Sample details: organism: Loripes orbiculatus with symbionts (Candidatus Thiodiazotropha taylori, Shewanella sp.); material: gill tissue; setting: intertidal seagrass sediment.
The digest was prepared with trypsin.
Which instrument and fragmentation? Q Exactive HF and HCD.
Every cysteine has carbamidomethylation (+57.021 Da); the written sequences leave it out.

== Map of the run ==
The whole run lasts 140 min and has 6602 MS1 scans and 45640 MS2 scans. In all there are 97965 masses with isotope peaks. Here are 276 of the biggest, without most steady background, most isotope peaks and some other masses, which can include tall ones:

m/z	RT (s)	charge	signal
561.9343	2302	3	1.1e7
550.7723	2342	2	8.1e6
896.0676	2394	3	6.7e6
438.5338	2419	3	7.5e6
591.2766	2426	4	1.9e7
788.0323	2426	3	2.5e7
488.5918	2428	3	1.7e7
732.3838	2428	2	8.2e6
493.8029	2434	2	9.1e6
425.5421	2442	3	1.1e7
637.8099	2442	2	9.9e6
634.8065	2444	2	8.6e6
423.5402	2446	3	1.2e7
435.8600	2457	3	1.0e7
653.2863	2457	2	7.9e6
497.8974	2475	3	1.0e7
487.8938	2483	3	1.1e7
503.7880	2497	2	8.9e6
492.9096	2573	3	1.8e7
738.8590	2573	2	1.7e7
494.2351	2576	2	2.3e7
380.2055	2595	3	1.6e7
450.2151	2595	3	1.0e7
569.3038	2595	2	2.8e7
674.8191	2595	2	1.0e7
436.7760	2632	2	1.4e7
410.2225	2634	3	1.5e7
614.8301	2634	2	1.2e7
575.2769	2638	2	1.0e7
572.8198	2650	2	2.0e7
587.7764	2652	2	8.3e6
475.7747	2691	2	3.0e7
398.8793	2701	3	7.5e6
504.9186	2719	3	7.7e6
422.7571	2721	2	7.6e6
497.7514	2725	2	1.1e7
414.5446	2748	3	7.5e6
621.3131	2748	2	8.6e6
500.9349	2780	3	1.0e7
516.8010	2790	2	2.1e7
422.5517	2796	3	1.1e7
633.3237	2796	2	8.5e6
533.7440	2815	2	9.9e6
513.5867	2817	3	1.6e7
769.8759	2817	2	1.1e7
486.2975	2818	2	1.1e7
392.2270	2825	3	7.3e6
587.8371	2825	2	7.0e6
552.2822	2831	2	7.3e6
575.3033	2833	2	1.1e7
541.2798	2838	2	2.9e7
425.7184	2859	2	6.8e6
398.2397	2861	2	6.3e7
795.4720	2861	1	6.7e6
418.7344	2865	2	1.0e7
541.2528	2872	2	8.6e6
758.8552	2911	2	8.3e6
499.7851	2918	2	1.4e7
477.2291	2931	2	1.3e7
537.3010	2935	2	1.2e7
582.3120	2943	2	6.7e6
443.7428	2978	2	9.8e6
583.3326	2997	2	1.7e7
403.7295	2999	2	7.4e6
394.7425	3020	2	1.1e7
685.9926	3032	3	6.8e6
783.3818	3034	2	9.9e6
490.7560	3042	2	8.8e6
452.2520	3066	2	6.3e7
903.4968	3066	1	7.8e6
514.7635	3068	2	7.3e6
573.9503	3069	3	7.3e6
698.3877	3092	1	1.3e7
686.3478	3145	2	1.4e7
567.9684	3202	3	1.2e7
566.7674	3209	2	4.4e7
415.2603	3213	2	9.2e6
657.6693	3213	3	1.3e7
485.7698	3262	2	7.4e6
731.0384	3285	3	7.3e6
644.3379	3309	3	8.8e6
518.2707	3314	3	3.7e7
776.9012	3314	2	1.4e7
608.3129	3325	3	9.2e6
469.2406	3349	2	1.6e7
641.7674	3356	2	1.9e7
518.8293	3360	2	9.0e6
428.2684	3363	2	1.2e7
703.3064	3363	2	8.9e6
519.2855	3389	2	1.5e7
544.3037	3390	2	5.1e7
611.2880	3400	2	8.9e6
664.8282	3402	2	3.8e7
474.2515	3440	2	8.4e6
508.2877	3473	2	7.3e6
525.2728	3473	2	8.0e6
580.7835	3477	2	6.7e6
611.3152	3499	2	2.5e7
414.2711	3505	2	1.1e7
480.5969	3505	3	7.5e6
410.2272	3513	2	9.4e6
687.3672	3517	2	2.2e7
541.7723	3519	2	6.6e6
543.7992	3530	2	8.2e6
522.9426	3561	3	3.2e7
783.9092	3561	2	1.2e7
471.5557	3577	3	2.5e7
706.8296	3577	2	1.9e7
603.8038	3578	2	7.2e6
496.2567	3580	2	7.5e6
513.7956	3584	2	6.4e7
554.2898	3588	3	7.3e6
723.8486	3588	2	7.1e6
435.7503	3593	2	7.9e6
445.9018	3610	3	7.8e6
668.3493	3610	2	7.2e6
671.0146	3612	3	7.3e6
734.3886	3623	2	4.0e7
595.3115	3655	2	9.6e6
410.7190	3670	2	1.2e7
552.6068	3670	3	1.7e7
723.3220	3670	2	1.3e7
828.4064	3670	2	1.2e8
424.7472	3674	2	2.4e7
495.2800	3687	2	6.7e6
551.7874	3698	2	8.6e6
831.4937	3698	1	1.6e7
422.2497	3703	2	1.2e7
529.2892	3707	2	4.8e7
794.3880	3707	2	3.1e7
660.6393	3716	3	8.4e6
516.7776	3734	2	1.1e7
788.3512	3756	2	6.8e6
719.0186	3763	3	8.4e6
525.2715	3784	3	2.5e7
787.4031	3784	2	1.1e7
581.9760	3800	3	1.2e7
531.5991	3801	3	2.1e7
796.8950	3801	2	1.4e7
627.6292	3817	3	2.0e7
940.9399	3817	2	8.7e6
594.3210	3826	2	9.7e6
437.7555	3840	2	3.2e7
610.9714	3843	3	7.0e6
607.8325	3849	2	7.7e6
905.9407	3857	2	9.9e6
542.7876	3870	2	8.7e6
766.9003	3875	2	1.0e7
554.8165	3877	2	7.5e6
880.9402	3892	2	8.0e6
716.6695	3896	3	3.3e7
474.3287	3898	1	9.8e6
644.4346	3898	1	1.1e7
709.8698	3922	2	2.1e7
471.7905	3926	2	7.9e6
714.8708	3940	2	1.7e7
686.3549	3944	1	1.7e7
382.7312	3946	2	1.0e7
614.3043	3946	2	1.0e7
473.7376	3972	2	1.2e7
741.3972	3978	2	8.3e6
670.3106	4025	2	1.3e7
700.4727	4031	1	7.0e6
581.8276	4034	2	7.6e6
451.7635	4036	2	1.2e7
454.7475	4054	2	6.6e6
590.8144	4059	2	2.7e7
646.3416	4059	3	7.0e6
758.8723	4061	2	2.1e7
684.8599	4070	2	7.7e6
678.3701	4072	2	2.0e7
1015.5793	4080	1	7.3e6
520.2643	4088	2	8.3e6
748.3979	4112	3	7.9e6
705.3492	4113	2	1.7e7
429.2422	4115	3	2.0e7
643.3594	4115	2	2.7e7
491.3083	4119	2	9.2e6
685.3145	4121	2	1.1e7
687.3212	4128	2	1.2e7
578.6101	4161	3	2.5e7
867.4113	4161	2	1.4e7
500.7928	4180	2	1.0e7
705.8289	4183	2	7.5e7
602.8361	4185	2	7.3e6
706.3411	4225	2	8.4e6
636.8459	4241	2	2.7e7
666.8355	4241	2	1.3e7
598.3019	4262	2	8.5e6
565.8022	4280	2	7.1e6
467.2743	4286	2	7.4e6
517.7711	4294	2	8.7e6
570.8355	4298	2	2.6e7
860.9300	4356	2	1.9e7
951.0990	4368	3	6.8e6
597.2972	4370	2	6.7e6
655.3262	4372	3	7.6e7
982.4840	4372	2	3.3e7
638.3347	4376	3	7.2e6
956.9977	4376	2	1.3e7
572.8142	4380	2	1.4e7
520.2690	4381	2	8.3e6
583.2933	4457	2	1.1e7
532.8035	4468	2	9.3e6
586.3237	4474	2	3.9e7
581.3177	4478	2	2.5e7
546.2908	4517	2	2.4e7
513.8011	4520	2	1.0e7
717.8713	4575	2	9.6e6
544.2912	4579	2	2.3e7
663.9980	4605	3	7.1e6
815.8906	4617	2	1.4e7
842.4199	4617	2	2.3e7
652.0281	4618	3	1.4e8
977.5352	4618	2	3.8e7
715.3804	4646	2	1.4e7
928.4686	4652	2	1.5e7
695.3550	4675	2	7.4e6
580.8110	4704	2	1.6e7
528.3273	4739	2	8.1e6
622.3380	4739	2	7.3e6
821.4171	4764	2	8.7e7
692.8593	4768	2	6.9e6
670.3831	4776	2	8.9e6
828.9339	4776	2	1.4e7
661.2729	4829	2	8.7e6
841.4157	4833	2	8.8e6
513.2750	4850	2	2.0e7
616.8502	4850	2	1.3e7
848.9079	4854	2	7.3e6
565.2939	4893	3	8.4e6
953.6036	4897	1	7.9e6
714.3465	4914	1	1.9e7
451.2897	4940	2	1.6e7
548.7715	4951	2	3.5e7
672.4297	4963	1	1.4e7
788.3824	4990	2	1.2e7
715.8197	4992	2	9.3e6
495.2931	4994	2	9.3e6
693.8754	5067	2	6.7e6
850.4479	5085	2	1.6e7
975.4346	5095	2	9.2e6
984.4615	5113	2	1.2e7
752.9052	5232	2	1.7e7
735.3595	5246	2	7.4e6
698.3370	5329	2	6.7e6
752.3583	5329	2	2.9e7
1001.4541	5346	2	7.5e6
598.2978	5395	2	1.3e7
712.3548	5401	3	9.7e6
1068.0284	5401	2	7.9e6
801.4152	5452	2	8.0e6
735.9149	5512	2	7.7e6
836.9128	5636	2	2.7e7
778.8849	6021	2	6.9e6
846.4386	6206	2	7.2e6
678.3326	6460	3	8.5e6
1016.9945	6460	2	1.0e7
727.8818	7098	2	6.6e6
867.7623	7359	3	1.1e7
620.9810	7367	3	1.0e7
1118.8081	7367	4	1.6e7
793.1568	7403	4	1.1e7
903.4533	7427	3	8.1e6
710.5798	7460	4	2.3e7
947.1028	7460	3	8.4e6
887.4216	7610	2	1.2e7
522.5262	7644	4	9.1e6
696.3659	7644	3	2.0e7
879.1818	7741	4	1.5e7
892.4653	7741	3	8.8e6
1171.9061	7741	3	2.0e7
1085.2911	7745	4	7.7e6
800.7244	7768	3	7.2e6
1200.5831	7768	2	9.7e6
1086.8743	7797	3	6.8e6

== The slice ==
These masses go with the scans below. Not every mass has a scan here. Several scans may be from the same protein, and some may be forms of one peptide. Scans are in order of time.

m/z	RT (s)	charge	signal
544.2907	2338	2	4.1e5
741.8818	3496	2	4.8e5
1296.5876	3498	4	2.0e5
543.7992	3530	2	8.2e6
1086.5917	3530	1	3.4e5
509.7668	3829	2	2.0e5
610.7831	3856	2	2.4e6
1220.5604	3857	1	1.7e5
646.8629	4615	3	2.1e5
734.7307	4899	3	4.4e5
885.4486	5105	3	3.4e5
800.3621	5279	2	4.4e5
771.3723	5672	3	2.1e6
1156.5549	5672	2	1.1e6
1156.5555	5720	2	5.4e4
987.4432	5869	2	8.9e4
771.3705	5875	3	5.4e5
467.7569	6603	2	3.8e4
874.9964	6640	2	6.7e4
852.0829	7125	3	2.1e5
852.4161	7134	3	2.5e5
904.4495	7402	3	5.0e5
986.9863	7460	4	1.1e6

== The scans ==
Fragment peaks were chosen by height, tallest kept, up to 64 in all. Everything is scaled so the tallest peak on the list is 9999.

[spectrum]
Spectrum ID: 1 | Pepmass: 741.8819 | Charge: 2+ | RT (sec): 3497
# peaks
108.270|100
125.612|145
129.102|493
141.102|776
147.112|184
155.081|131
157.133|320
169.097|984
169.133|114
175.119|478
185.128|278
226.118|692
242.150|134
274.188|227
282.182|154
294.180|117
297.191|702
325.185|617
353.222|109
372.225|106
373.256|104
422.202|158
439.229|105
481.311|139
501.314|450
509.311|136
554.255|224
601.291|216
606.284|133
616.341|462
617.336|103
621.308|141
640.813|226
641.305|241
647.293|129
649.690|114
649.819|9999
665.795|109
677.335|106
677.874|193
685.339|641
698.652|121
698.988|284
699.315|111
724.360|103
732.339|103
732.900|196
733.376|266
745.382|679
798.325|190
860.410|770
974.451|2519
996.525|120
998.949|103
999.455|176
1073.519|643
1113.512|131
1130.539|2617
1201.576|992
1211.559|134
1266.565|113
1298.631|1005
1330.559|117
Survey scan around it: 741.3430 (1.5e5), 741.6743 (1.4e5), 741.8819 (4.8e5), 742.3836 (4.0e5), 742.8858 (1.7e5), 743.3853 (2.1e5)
Suggested sequence: LAPAGVNDEDQVVR
Confidence: 99%
Annotated peaks: {"y1": 175.12, "y2": 274.19, "y3": 373.26, "y4": 501.31, "y5": 616.34, "y6": 745.38, "y7": 860.41, "y8": 974.45, "y9": 1073.52, "y10": 1130.54, "y11": 1201.58, "y11++": 601.29, "y12": 1298.63, "y12++": 649.82, "y13++": 685.34, "b2": 185.13, "b3": 282.18, "b4": 353.22, "b6": 509.31, "y10-NH3": 1113.51, "y12-H2O++": 640.81, "y12-NH3++": 641.31, "a2": 157.13, "a6": 481.31, "int. AP-CO": 141.10, "int. AP": 169.10, "int. PAG": 226.12, "int. PAGV": 325.19, "int. PAGVN": 439.23, "int. PAGVND": 554.26}

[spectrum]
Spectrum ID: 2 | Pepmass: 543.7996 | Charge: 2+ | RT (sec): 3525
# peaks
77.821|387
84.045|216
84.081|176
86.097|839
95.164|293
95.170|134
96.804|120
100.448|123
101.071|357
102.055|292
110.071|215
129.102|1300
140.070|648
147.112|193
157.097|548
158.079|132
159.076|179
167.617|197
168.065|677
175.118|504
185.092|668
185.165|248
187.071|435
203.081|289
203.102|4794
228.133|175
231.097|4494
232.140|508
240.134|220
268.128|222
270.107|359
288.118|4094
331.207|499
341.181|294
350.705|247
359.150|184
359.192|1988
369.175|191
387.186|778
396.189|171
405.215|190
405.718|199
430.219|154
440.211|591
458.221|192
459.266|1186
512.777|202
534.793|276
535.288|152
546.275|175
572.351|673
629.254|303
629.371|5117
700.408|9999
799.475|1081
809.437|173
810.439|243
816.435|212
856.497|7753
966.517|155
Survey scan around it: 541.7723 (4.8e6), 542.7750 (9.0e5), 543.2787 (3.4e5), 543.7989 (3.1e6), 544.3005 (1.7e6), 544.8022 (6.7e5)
Suggested sequence: TEGVAGLQVGR
Confidence: 99%
Annotated peaks: {"y1": 175.12, "y2": 232.14, "y3": 331.21, "y4": 459.27, "y5": 572.35, "y6": 629.37, "y7": 700.41, "y7++": 350.71, "y8": 799.48, "y9": 856.50, "b2": 231.10, "b3": 288.12, "b4": 387.19, "b5": 458.22, "b3-H2O": 270.11, "b4-H2O": 369.18, "b5-H2O": 440.21, "a2": 203.10, "a4": 359.19, "precursor-H2O++": 534.79, "precursor-NH3++": 535.29, "int. GV-CO": 129.10, "int. GV": 157.10, "int. EG-CO": 159.08, "int. EG": 187.07, "int. QV": 228.13, "immonium E-H2O": 84.05, "immonium L/I": 86.10, "immonium Q": 101.07, "immonium E": 102.06}

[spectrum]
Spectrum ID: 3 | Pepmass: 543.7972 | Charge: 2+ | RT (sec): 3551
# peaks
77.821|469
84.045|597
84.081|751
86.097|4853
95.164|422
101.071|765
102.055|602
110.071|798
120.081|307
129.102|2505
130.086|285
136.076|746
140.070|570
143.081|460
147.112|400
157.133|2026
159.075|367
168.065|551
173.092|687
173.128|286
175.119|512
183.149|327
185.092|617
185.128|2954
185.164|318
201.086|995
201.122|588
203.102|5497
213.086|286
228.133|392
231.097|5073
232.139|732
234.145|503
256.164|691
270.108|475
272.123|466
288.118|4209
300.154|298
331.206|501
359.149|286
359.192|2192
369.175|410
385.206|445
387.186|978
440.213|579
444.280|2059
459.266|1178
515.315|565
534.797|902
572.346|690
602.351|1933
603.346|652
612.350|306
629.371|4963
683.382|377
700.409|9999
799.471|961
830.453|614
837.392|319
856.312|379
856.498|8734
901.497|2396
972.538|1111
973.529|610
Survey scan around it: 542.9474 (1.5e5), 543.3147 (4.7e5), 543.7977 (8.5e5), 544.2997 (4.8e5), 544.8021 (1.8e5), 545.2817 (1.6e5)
Same precursor as scan 2 and at about the same time. The peaks in common include that scan's y2, y3, y4, y5, y6, y7, y8 and y9.
Suggested sequence: TEGVAGLQVGR
Confidence: 99%
Annotated peaks: {"y1": 175.12, "y2": 232.14, "y3": 331.21, "y4": 459.27, "y5": 572.35, "y6": 629.37, "y7": 700.41, "y8": 799.47, "y9": 856.50, "b2": 231.10, "b3": 288.12, "b4": 387.19, "y6-NH3": 612.35, "y7-NH3": 683.38, "b2-H2O": 213.09, "b3-H2O": 270.11, "b4-H2O": 369.18, "b5-H2O": 440.21, "a2": 203.10, "a4": 359.19, "precursor-H2O++": 534.80, "int. QV": 228.13, "immonium E-H2O": 84.05, "immonium L/I": 86.10, "immonium Q": 101.07, "immonium E": 102.06}
Likely interfering peptide: IAAEVSAPLSK, 2+, precursor 543.31. Ions: y1 147.11, b2 185.13, y2 234.15, b3 256.16, b4 385.21, y4 444.28, y5 515.32, y6 602.35, y8 830.45, y9 901.50, y10 972.54

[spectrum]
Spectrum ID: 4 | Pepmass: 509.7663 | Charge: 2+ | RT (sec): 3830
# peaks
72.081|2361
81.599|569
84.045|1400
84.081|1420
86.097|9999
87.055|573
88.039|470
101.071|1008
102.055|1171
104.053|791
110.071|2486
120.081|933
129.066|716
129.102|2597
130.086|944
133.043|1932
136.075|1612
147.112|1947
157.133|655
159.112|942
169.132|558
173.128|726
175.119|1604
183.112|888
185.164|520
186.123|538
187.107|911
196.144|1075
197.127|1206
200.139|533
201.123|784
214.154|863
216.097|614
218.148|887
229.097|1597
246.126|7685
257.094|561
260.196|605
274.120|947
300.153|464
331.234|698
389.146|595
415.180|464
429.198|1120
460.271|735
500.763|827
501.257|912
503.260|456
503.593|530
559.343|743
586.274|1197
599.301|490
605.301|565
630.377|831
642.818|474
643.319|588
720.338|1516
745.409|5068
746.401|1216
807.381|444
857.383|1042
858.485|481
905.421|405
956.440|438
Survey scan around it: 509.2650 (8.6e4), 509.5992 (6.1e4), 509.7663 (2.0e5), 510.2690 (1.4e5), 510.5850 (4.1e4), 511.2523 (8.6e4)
Suggested sequence: CLDAVELAK
Confidence: 99%
Annotated peaks: {"y1": 147.11, "y2": 218.15, "y3": 331.23, "y4": 460.27, "y5": 559.34, "y6": 630.38, "y7": 745.41, "y8": 858.49, "b2": 274.12, "b3": 389.15, "y1-H2O": 129.10, "y1-NH3": 130.09, "y2-H2O": 200.14, "y2-NH3": 201.12, "a1": 133.04, "a2": 246.13, "precursor-H2O++": 500.76, "precursor-NH3++": 501.26, "int. LDA": 300.15, "int. DAVE": 415.18, "immonium V": 72.08, "immonium E-H2O": 84.05, "immonium K-NH3": 84.08, "immonium L/I": 86.10, "immonium D": 88.04, "immonium E": 102.06}

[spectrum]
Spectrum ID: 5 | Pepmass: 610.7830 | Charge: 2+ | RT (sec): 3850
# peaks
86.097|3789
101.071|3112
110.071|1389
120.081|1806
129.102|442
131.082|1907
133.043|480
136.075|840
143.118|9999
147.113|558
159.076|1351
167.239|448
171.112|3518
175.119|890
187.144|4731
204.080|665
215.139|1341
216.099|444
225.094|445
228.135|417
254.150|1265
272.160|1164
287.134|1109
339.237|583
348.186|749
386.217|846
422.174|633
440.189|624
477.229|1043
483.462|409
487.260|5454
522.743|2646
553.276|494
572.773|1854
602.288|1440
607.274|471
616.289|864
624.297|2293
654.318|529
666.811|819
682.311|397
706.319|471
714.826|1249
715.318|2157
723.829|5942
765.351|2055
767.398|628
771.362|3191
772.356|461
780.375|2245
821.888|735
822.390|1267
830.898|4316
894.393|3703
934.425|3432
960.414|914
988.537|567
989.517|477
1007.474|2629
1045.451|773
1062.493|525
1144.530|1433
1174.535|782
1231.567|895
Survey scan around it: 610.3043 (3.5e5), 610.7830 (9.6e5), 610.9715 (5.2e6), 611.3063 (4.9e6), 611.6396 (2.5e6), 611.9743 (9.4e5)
Suggested sequence: SAQYFFENSK
Confidence: 99%
Annotated peaks: {"y1": 147.11, "y3": 348.19, "y4": 477.23, "y5": 624.30, "y6": 771.36, "y7": 934.43, "y8": 1062.49, "b2": 159.08, "b3": 287.13, "y1-H2O": 129.10, "y5-NH3": 607.27, "y8-NH3": 1045.45, "y8-H2O++": 522.74, "a2": 131.08, "immonium Q": 101.07, "immonium F": 120.08, "immonium Y": 136.08}

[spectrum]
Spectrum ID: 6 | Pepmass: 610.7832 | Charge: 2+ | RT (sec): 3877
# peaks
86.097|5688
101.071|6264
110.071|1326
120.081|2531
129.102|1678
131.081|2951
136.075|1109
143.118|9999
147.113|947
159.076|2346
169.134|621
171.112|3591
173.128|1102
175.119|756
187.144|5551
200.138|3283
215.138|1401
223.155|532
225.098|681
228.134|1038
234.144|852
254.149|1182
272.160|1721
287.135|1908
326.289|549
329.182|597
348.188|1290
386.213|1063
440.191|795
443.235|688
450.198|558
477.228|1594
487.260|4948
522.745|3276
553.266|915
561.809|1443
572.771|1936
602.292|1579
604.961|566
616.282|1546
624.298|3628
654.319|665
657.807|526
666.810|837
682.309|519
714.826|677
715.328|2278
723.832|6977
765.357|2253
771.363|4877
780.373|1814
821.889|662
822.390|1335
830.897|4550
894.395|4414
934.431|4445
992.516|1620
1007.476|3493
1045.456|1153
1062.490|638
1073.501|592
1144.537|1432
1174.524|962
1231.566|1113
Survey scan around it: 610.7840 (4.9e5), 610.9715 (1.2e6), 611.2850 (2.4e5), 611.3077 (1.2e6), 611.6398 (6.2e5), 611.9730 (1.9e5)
Same precursor as scan 5 and at about the same time. Recurring here: that scan's b3, y1, y3, y4, y5, y6, y7 and y8.
Suggested sequence: SAQYFFENSK
Confidence: 99%
Annotated peaks: {"y1": 147.11, "y2": 234.14, "y3": 348.19, "y4": 477.23, "y5": 624.30, "y6": 771.36, "y7": 934.43, "y8": 1062.49, "b2": 159.08, "b3": 287.14, "b4": 450.20, "y1-H2O": 129.10, "y8-NH3": 1045.46, "y8-H2O++": 522.75, "a2": 131.08, "immonium Q": 101.07, "immonium F": 120.08, "immonium Y": 136.08}

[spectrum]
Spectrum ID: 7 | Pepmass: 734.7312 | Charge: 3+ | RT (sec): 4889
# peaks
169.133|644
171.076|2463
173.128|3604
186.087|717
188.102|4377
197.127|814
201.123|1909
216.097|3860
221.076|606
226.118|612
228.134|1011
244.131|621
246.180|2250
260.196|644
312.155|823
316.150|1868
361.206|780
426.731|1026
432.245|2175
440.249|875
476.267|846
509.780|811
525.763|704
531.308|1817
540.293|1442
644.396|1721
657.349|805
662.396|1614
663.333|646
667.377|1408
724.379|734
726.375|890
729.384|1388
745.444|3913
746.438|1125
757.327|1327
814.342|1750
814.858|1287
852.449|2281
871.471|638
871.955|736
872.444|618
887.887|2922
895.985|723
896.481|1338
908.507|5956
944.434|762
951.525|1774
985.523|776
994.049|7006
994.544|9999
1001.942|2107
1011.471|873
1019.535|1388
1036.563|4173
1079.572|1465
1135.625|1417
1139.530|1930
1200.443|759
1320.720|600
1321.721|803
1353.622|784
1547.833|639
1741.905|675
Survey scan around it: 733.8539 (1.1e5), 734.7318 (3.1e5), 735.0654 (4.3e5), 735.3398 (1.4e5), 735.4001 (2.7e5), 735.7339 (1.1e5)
Suggested sequence: NTPVDKGGIGQVQYTLVADVK
Confidence: 99%
Annotated peaks: {"y2": 246.18, "y3": 361.21, "y4": 432.25, "y5": 531.31, "y6": 644.40, "y7": 745.44, "y8": 908.51, "y9": 1036.56, "y10": 1135.63, "y12": 1320.72, "y15": 1547.83, "y17++": 895.99, "y19++": 994.05, "b2": 216.10, "b14++": 729.38, "y9-NH3": 1019.54, "y9-H2O++": 509.78, "y19-NH3++": 985.52, "b11-NH3++": 525.76, "a2": 188.10, "int. PV-CO": 169.13, "int. GQ": 186.09, "int. PV": 197.13, "int. QV": 228.13, "int. PVD": 312.16, "int. PVDK": 440.25, "y17++ 13C": 896.48, "y19++ 13C": 994.54, "y12 13C": 1321.72}

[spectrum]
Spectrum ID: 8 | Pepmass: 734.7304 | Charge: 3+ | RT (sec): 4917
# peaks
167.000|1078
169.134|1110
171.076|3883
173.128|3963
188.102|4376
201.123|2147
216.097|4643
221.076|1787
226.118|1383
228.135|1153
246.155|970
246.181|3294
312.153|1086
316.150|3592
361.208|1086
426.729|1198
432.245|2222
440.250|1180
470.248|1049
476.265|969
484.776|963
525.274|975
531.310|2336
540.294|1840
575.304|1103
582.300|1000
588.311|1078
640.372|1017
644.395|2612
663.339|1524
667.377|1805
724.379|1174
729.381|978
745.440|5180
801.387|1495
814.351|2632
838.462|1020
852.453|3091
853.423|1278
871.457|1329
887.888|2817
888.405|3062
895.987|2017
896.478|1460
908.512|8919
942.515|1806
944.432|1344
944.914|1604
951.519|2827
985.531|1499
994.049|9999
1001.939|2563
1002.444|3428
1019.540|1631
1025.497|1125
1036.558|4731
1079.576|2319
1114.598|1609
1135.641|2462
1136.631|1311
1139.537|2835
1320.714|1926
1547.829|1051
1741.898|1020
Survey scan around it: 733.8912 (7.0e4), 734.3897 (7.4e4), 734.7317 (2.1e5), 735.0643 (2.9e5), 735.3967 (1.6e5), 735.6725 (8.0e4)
The same precursor as scan 7 and at about the same time. The peaks in common include that scan's y7, y8, y9, y10, y12, y15, y17++ and y19++.
Suggested sequence: NTPVDKGGIGQVQYTLVADVK
Confidence: 99%
Annotated peaks: {"y2": 246.18, "y3": 361.21, "y4": 432.25, "y5": 531.31, "y6": 644.40, "y7": 745.44, "y8": 908.51, "y9": 1036.56, "y10": 1135.64, "y12": 1320.71, "y15": 1547.83, "y16++": 838.46, "y17++": 895.99, "y19++": 994.05, "b2": 216.10, "b10++": 470.25, "b14++": 729.38, "y9-NH3": 1019.54, "y19-NH3++": 985.53, "b11-H2O++": 525.27, "b12-NH3++": 575.30, "a2": 188.10, "int. QV": 228.14, "int. PVD": 312.15, "int. PVDK": 440.25}

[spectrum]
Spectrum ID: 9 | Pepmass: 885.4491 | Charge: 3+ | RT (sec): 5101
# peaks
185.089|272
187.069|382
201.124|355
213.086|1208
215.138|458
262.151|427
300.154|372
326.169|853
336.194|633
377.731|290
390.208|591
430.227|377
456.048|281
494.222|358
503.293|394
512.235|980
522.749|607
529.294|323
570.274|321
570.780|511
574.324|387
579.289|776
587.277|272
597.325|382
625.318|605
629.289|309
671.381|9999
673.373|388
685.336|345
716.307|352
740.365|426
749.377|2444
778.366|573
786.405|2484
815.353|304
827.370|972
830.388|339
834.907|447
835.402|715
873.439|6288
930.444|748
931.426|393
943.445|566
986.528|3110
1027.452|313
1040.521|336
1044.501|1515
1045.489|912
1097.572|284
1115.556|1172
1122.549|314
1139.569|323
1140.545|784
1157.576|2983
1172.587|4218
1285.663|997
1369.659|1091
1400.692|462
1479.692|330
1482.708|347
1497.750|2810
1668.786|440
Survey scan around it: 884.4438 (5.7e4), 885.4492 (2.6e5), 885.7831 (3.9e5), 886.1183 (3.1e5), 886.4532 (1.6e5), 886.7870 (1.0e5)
Suggested sequence: ITKADGSQENLPDLGELSDPALQSR
Confidence: 99%
Annotated peaks: {"y2": 262.15, "y3": 390.21, "y4": 503.29, "y5": 574.32, "y6": 671.38, "y6++": 336.19, "y7": 786.41, "y8": 873.44, "y9": 986.53, "y10": 1115.56, "y11": 1172.59, "y12": 1285.66, "y13": 1400.69, "y14": 1497.75, "y14++": 749.38, "b2": 215.14, "b5": 529.29, "b9": 930.44, "b10": 1044.50, "b10++": 522.75, "b11": 1157.58, "b11++": 579.29, "b13": 1369.66, "b13++": 685.34, "b16": 1668.79, "b16++": 834.91, "y10-H2O": 1097.57, "y14-H2O++": 740.37, "b10-NH3": 1027.45, "b11-H2O": 1139.57, "b11-NH3": 1140.55, "b11-NH3++": 570.78, "int. AD": 187.07, "int. LS": 201.12, "int. PD": 213.09, "int. LGE": 300.15, "int. LPD": 326.17, "int. PDLGE": 512.24, "int. PDLGEL": 625.32, "b16++ 13C": 835.40}

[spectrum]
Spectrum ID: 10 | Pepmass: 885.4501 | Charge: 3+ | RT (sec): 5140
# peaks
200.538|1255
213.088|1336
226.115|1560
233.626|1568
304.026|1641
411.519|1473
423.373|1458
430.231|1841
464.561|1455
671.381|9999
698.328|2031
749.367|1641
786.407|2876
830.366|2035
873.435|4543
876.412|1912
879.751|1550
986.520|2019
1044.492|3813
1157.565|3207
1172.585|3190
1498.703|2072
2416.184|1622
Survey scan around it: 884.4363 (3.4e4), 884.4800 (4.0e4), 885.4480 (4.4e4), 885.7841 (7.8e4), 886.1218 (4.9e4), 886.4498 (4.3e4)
Same precursor as scan 9. Shared peaks include that scan's b10, b11, y6, y7, y8, y9 and y11.
Suggested sequence: ITKADGSQENLPDLGELSDPALQSR
Confidence: 90%
Annotated peaks: {"y6": 671.38, "y7": 786.41, "y8": 873.44, "y9": 986.52, "y11": 1172.59, "b10": 1044.49, "b11": 1157.57, "int. PD": 213.09}

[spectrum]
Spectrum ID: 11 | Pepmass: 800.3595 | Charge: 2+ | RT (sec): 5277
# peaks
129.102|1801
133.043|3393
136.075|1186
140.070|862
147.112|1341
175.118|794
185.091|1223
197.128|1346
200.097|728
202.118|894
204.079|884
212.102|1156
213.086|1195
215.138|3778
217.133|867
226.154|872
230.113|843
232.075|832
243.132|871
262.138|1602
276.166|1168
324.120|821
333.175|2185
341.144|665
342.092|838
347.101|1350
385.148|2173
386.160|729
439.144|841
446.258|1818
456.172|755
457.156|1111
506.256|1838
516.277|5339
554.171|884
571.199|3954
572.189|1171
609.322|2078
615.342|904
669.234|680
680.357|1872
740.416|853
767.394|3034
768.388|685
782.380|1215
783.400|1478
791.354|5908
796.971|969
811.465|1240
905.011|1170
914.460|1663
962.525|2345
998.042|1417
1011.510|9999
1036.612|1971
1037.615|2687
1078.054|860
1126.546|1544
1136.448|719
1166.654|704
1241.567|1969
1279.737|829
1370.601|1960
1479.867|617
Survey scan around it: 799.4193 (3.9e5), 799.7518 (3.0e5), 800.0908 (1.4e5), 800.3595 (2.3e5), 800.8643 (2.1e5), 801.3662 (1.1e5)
Suggested sequence: QTEDDPFSAYLADK
Confidence: 99%
Annotated peaks: {"y1": 147.11, "y2": 262.14, "y3": 333.18, "y4": 446.26, "y5": 609.32, "y6": 680.36, "y7": 767.39, "y8": 914.46, "y9": 1011.51, "y9++": 506.26, "y10": 1126.55, "y11": 1241.57, "y12": 1370.60, "b2": 230.11, "y1-H2O": 129.10, "b2-H2O": 212.10, "b2-NH3": 213.09, "b3-H2O": 341.14, "b4-H2O": 456.17, "b4-NH3": 457.16, "b5-H2O": 571.20, "b5-NH3": 572.19, "b6-NH3": 669.23, "b10-H2O": 1136.45, "a2": 202.12, "precursor-H2O++": 791.35, "immonium Y": 136.08}

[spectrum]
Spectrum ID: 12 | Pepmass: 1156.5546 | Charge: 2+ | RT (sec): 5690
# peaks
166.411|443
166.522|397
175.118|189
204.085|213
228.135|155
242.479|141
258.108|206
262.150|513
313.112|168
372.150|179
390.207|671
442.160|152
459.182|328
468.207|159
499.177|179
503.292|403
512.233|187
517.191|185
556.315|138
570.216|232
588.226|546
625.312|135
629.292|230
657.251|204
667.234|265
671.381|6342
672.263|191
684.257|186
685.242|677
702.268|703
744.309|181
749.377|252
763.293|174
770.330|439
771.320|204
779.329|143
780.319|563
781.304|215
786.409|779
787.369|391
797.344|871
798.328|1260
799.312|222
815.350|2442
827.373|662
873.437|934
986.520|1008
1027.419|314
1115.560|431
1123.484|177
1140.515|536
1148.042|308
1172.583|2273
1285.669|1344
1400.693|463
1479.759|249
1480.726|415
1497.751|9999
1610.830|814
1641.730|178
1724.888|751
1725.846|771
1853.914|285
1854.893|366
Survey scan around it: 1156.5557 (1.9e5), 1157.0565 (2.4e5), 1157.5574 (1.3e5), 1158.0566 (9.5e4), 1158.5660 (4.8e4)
Against scan 9, the neutral mass is about 342.23 Da lighter. Recurring here: scan 9's y8, y9, y10, y11, y12, y13, y14 and y14++. Moved by the same mass: scan 9's b9 to 588.23 (b6 here), b10 to 702.27 (b7 here), b11 to 815.35 (b8 here), b13 to 1027.42 (b10 here).
Suggested sequence: ADGSQENLPDLGELSDPALQSR
Confidence: 99%
Annotated peaks: {"y1": 175.12, "y2": 262.15, "y3": 390.21, "y4": 503.29, "y6": 671.38, "y7": 786.41, "y8": 873.44, "y9": 986.52, "y10": 1115.56, "y11": 1172.58, "y12": 1285.67, "y13": 1400.69, "y14": 1497.75, "y14++": 749.38, "y15": 1610.83, "y16": 1724.89, "y17": 1853.91, "b5": 459.18, "b6": 588.23, "b7": 702.27, "b8": 815.35, "b10": 1027.42, "b11": 1140.52, "b16": 1641.73, "y5-H2O": 556.32, "y14-NH3": 1480.73, "b4-H2O": 313.11, "b5-NH3": 442.16, "b6-H2O": 570.22, "b7-H2O": 684.26, "b7-NH3": 685.24, "b8-H2O": 797.34, "b8-NH3": 798.33, "b11-NH3": 1123.48, "precursor-NH3++": 1148.04, "int. NL": 228.14, "int. QE": 258.11, "int. QEN": 372.15, "int. PDLGE": 512.23, "int. PDLGEL": 625.31}

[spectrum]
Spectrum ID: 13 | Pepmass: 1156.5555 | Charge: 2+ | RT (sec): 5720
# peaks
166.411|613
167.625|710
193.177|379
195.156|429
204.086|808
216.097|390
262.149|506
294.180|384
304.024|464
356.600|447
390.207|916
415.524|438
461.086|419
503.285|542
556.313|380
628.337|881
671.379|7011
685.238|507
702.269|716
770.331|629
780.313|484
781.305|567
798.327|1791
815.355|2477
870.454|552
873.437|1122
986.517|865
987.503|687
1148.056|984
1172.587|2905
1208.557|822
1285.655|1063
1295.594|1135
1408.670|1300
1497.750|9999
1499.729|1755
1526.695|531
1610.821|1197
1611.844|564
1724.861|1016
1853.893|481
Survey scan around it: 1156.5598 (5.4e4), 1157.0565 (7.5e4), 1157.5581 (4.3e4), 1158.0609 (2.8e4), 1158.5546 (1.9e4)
The same precursor as scan 12 and at about the same time. Recurring here: scan 12's y8, y9, y11, y12, y14, y15, y16 and y17.
Suggested sequence: ADGSQENLPDLGELSDPALQSR
Confidence: 99%
Annotated peaks: {"y2": 262.15, "y3": 390.21, "y4": 503.29, "y6": 671.38, "y8": 873.44, "y9": 986.52, "y11": 1172.59, "y12": 1285.66, "y14": 1497.75, "y15": 1610.82, "y16": 1724.86, "y17": 1853.89, "b7": 702.27, "b8": 815.36, "b15": 1526.70, "y5-H2O": 556.31, "b7-NH3": 685.24, "b8-NH3": 798.33, "a3": 216.10, "precursor-NH3++": 1148.06}

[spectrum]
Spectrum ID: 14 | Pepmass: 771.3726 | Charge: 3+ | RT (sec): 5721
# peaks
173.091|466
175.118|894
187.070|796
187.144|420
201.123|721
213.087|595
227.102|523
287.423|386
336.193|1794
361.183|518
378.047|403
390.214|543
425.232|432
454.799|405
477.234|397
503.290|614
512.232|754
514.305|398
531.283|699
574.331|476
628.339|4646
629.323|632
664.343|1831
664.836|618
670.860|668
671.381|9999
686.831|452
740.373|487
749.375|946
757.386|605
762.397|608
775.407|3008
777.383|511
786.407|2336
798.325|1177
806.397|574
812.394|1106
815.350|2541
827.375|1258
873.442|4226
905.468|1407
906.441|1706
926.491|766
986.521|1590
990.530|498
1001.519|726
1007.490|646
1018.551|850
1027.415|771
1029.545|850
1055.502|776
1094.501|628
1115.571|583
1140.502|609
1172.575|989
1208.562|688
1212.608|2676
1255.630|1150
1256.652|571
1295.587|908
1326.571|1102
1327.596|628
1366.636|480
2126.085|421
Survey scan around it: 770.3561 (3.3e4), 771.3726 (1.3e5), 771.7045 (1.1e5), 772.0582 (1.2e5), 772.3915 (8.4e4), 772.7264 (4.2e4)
The same neutral mass as scan 13, in a different charge state and at about the same time. Recurring here: scan 13's b8, y4, y6, y8, y9 and y11.
Suggested sequence: ADGSQENLPDLGELSDPALQSR
Confidence: 99%
Annotated peaks: {"y1": 175.12, "y4": 503.29, "y5": 574.33, "y6": 671.38, "y6++": 336.19, "y7": 786.41, "y8": 873.44, "y9": 986.52, "y10": 1115.57, "y11": 1172.58, "y14++": 749.38, "b2": 187.07, "b8": 815.35, "b10": 1027.42, "b11": 1140.50, "b13": 1326.57, "y14-H2O++": 740.37, "b8-NH3": 798.33, "int. LS": 201.12, "int. PD": 213.09, "int. PDLGE": 512.23}
Likely interfering peptide: KDLYANTVLSGGSTMFPGIADR, 3+, precursor 771.72. Ions: y3 361.18, y5 531.28, y6 628.34, y7 775.41, b7 806.40, b8 905.47, y8 906.44, y9 1007.49, b9 1018.55, y12 1208.56

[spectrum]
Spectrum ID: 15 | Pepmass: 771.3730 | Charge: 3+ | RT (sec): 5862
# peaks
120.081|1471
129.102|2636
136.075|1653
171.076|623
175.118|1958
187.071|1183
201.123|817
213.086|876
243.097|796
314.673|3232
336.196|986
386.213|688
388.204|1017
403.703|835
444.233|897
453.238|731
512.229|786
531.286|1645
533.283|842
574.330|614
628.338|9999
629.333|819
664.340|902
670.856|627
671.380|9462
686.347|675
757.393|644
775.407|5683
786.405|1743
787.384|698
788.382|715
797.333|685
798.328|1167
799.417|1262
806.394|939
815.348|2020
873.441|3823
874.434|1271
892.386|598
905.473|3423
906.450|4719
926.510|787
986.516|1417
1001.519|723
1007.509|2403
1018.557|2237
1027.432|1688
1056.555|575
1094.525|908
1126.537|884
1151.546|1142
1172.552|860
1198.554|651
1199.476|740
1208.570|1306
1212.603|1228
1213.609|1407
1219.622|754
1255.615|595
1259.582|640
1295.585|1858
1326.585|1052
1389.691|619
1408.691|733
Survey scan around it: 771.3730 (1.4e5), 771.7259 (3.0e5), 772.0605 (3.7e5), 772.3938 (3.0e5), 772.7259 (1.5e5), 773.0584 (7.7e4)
The same neutral mass as scan 13, at another charge, but 2 min later. The peaks in common include scan 13's b8, y6, y8 and y9.
Suggested sequence: ADGSQENLPDLGELSDPALQSR
Confidence: 90%
Annotated peaks: {"y1": 175.12, "y5": 574.33, "y6": 671.38, "y6++": 336.20, "y7": 786.41, "y8": 873.44, "y9": 986.52, "b2": 187.07, "b8": 815.35, "b10": 1027.43, "b13": 1326.59, "b8-H2O": 797.33, "b8-NH3": 798.33}
Likely interfering peptide: KDLYANTVLSGGSTMFPGIADR, 3+, precursor 771.72. Ions: y5 531.29, y6 628.34, y7 775.41, b8 905.47, y8 906.45, b9 1018.56, y10 1094.53, y11 1151.55, y12 1208.57, b12 1219.62, y14 1408.69

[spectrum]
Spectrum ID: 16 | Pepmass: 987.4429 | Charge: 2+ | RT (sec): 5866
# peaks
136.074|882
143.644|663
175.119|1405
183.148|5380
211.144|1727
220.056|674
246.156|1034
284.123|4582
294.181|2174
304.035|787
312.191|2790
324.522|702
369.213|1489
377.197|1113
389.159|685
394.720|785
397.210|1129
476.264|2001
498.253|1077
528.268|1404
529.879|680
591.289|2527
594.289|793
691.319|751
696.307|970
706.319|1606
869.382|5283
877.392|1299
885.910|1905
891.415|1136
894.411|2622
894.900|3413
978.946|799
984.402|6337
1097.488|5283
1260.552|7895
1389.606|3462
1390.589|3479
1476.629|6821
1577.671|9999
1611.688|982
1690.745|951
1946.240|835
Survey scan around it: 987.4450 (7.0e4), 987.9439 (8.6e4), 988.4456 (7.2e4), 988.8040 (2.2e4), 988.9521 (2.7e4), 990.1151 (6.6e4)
Suggested sequence: ADPITSEYLDYDDVMAR
Confidence: 99%
Annotated peaks: {"y1": 175.12, "y2": 246.16, "y3": 377.20, "y4": 476.26, "y5": 591.29, "y6": 706.32, "y7": 869.38, "y8": 984.40, "y9": 1097.49, "y10": 1260.55, "y11": 1389.61, "y12": 1476.63, "y13": 1577.67, "y14": 1690.75, "y15++": 894.41, "b3": 284.12, "b4": 397.21, "b5": 498.25, "b8": 877.39, "y15-NH3++": 885.91, "b7-H2O": 696.31, "a4": 369.21, "int. PI-CO": 183.15, "int. PI": 211.14, "int. PIT-H2O": 294.18, "int. PIT": 312.19, "int. PITSE": 528.27, "immonium Y": 136.07}

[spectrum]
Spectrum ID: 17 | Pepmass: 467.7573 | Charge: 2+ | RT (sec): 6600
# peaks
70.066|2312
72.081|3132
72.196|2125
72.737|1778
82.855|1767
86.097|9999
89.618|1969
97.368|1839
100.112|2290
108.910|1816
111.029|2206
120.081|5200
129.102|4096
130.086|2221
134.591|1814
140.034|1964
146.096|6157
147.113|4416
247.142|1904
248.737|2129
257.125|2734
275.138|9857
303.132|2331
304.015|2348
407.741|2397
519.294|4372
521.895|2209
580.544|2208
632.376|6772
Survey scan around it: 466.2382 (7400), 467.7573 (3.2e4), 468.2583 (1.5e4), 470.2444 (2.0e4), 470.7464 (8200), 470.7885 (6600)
Suggested sequence: unknown

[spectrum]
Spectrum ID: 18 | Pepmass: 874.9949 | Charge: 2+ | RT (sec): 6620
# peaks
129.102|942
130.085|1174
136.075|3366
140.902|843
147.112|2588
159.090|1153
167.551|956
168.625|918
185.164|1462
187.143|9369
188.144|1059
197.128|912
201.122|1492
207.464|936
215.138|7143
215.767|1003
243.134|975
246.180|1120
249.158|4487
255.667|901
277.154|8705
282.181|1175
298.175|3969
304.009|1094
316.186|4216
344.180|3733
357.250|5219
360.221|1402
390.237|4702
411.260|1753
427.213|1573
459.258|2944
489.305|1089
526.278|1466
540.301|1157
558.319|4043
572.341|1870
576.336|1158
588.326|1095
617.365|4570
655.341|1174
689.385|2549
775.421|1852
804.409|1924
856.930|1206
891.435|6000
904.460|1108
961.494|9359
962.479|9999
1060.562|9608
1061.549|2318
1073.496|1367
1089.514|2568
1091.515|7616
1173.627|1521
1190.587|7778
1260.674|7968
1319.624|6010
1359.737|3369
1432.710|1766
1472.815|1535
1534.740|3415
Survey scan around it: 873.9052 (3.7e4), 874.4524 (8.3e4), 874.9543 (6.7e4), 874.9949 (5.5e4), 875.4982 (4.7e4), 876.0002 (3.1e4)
Suggested sequence: IYLVSIVGESAPYPLK
Confidence: 99%
Annotated peaks: {"y1": 147.11, "y3": 357.25, "y5": 617.37, "y7": 775.42, "y8": 904.46, "y9": 961.49, "y10": 1060.56, "y12": 1260.67, "y13": 1359.74, "y14": 1472.82, "b2": 277.15, "b3": 390.24, "b4": 489.31, "b5": 576.34, "y1-H2O": 129.10, "y1-NH3": 130.09, "b5-H2O": 558.32, "a2": 249.16, "immonium Y": 136.08}

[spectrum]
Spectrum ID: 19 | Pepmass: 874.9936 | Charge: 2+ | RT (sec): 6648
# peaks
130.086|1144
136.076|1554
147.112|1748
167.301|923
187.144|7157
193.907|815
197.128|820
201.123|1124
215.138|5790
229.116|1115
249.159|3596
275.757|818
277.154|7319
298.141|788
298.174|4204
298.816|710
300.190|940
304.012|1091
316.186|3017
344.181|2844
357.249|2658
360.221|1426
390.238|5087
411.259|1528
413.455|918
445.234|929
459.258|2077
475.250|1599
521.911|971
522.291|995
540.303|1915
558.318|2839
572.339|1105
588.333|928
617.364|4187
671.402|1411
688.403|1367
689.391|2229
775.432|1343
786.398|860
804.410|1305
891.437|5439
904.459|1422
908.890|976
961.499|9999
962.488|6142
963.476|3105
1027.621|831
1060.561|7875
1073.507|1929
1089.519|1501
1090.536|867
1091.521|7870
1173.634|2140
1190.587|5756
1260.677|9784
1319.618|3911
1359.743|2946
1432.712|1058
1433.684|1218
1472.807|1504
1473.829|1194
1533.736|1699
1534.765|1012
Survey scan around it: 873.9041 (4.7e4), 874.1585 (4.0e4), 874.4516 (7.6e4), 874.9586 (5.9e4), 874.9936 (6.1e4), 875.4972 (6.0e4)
The same precursor as scan 18 and at about the same time. Shared peaks include scan 18's y1, y3, y5, y7, y9, y10, y12 and y13.
Suggested sequence: IYLVSIVGESAPYPLK
Confidence: 99%
Annotated peaks: {"y1": 147.11, "y3": 357.25, "y5": 617.36, "y6": 688.40, "y7": 775.43, "y9": 961.50, "y10": 1060.56, "y11": 1173.63, "y12": 1260.68, "y13": 1359.74, "b2": 277.15, "b3": 390.24, "y1-NH3": 130.09, "b5-H2O": 558.32, "b6-H2O": 671.40, "a2": 249.16, "int. SI": 201.12, "int. LVS": 300.19, "immonium Y": 136.08}

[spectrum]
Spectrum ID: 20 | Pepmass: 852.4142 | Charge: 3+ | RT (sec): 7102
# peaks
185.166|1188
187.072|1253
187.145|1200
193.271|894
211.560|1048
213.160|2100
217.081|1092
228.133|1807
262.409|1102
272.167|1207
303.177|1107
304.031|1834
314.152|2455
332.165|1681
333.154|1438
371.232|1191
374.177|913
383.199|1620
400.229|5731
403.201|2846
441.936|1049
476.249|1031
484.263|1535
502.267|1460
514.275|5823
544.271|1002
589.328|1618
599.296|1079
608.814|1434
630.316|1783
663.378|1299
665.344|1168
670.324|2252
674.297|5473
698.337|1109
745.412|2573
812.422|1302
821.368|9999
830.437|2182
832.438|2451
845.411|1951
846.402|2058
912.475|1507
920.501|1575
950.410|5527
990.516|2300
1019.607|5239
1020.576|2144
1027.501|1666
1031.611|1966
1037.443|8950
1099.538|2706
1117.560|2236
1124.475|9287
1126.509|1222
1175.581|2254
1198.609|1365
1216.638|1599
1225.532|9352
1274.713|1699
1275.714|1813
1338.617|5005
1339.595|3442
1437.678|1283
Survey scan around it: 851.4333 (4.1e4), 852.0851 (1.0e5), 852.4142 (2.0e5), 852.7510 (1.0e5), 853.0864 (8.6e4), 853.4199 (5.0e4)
Suggested sequence: MSLAVQTVASEVLTSSEFCNPQR via the M+1 peak
Confidence: 99%
Annotated peaks: {"y2": 303.18, "y3": 400.23, "y4": 514.28, "y5": 674.30, "y6": 821.37, "y7": 950.41, "y8": 1037.44, "y9": 1124.48, "y10": 1225.53, "y11": 1338.62, "y12": 1437.68, "b3": 332.17, "b4": 403.20, "b5": 502.27, "b6": 630.32, "b8": 830.44, "b11": 1117.56, "b12": 1216.64, "y3-NH3": 383.20, "b3-H2O": 314.15, "b5-H2O": 484.26, "b8-H2O": 812.42, "b11-H2O": 1099.54, "b12-H2O": 1198.61, "precursor-NH3+++": 846.40, "int. VL-CO": 185.17, "int. VL": 213.16, "int. SE": 217.08, "int. VQ": 228.13}

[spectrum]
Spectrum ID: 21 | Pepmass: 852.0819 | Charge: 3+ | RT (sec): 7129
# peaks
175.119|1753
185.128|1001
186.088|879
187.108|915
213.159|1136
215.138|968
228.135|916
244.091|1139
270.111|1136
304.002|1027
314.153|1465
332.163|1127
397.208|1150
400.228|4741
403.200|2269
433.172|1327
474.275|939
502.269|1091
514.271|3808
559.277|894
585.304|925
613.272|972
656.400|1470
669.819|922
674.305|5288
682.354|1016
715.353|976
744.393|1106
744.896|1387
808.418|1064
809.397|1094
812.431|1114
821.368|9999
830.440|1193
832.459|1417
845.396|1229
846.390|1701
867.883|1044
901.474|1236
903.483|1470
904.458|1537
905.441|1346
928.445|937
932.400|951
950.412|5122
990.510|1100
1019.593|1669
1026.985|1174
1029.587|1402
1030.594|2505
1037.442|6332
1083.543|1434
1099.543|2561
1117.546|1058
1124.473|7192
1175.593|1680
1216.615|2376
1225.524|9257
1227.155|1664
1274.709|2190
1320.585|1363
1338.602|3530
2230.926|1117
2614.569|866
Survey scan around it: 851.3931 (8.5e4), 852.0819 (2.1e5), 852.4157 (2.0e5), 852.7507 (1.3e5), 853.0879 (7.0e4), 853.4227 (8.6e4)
Suggested sequence: MSLAVQTVASEVLTSSEFCNPQR
Confidence: 99%
Annotated peaks: {"y1": 175.12, "y3": 400.23, "y4": 514.27, "y5": 674.31, "y6": 821.37, "y7": 950.41, "y8": 1037.44, "y9": 1124.47, "y10": 1225.52, "y10++": 613.27, "y11": 1338.60, "y18++": 1026.99, "b3": 332.16, "b4": 403.20, "b5": 502.27, "b8": 830.44, "b9": 901.47, "b11": 1117.55, "b12": 1216.62, "y7-H2O": 932.40, "y11-H2O": 1320.59, "b3-H2O": 314.15, "b8-H2O": 812.43, "b11-H2O": 1099.54, "a5": 474.28, "int. LA": 185.13, "int. VL": 213.16, "int. LT": 215.14, "int. VQ": 228.14}

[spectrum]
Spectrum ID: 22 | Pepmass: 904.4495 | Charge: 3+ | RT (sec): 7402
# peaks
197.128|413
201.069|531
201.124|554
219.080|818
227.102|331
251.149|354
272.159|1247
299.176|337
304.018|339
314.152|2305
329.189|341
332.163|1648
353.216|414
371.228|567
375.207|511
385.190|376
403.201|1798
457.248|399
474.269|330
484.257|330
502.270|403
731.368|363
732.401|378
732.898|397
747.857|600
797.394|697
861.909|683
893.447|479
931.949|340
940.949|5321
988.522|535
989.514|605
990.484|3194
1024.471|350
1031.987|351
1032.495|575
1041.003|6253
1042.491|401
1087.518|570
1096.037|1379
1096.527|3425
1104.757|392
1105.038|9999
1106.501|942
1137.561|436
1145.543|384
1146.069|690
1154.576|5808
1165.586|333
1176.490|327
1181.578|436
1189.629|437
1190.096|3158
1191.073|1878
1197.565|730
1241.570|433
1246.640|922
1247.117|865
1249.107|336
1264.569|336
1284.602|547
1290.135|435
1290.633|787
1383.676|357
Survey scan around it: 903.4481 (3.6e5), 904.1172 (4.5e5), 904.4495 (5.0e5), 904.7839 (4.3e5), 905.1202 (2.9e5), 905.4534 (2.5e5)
Suggested sequence: MSLAVQTVASEVLTSSEFCNPQRR via the M+1 peak
Confidence: 99%
Annotated peaks: {"y8": 1106.50, "y12++": 747.86, "y13++": 797.39, "y14++": 861.91, "y16++": 940.95, "y17++": 990.48, "y18++": 1041.00, "y19++": 1105.04, "y20++": 1154.58, "y21++": 1190.10, "y22++": 1246.64, "y23++": 1290.14, "b2": 219.08, "b3": 332.16, "b4": 403.20, "b5": 502.27, "b7": 731.37, "b10": 988.52, "y16-H2O++": 931.95, "y18-H2O++": 1031.99, "y18-NH3++": 1032.50, "y19-H2O++": 1096.04, "y19-NH3++": 1096.53, "y20-H2O++": 1145.54, "y20-NH3++": 1146.07, "y21-NH3++": 1181.58, "b2-H2O": 201.07, "b3-H2O": 314.15, "b4-H2O": 385.19, "b5-H2O": 484.26, "a4": 375.21, "int. SL": 201.12, "int. SLA": 272.16, "int. SLAV": 371.23, "y23++ 13C": 1290.63}

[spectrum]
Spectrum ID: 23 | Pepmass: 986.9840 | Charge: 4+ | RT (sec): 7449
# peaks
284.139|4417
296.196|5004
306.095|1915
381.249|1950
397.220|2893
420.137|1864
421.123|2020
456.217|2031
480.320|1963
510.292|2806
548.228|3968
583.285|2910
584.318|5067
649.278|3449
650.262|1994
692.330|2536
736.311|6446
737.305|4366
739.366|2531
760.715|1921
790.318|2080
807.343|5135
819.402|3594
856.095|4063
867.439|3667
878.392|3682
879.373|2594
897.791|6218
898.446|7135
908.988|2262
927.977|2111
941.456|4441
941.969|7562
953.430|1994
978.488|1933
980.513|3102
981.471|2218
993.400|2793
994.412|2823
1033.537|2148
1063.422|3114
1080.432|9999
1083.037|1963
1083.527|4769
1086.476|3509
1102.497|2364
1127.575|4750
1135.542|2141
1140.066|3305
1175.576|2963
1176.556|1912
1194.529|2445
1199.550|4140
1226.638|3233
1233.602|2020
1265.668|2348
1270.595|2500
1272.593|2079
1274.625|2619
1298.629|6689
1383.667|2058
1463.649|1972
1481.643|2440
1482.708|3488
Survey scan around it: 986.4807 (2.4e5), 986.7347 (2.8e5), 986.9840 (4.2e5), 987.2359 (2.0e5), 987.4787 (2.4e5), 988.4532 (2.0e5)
Suggested sequence: no confident match

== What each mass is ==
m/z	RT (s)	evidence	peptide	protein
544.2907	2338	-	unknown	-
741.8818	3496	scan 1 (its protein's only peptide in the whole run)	LAPAGVNDEDQVVR	AAA family ATPase (A0A9E4N697) (rests on one peptide)
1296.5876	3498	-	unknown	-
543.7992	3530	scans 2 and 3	TEGVAGLQVGR	Uncharacterized protein (A0A9E4N8T6)
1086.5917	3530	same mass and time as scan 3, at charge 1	TEGVAGLQVGR	Uncharacterized protein (A0A9E4N8T6)
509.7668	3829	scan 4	CLDAVELAK	-
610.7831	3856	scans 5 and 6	SAQYFFENSK	Adenylyl-sulfate reductase (A0A9E4P396)
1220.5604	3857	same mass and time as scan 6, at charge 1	SAQYFFENSK	Adenylyl-sulfate reductase (A0A9E4P396)
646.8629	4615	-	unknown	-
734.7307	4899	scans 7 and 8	NTPVDKGGIGQVQYTLVADVK	-
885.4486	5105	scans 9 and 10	ITKADGSQENLPDLGELSDPALQSR	Adenylyl-sulfate reductase (A0A9E4P396)
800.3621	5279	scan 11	QTEDDPFSAYLADK	-
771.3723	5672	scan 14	ADGSQENLPDLGELSDPALQSR	Adenylyl-sulfate reductase (A0A9E4P396)
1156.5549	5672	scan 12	ADGSQENLPDLGELSDPALQSR	Adenylyl-sulfate reductase (A0A9E4P396)
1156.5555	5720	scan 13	ADGSQENLPDLGELSDPALQSR	Adenylyl-sulfate reductase (A0A9E4P396)
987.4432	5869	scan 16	ADPITSEYLDYDDVMAR	-
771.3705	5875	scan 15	ADGSQENLPDLGELSDPALQSR	Adenylyl-sulfate reductase (A0A9E4P396)
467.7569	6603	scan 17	unknown	-
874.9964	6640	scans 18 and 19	IYLVSIVGESAPYPLK	Uncharacterized protein (A0A9E4N8T6)
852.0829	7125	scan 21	MSLAVQTVASEVLTSSEFCNPQR	Adenylyl-sulfate reductase (A0A9E4P396)
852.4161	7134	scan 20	MSLAVQTVASEVLTSSEFCNPQR via the M+1 peak	Adenylyl-sulfate reductase (A0A9E4P396)
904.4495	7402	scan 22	MSLAVQTVASEVLTSSEFCNPQRR via the M+1 peak	Adenylyl-sulfate reductase (A0A9E4P396)
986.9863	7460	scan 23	unknown	-

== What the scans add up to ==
- Scans 2, 3, 18 and 19: 2 peptides of Uncharacterized protein (JAZ07_24795, A0A9E4N8T6, Candidatus Thiodiazotropha). These scans cover residues 211-221 and 228-243 of its 259 residues.
- Scans 5, 6, 9, 10, 12, 13, 14, 15, 20, 21 and 22: 5 peptides of Adenylyl-sulfate reductase (JAZ07_16150, A0A9E4P396, Candidatus Thiodiazotropha). These scans cover residues 43-52, 68-91 and 227-251 of its 278 residues.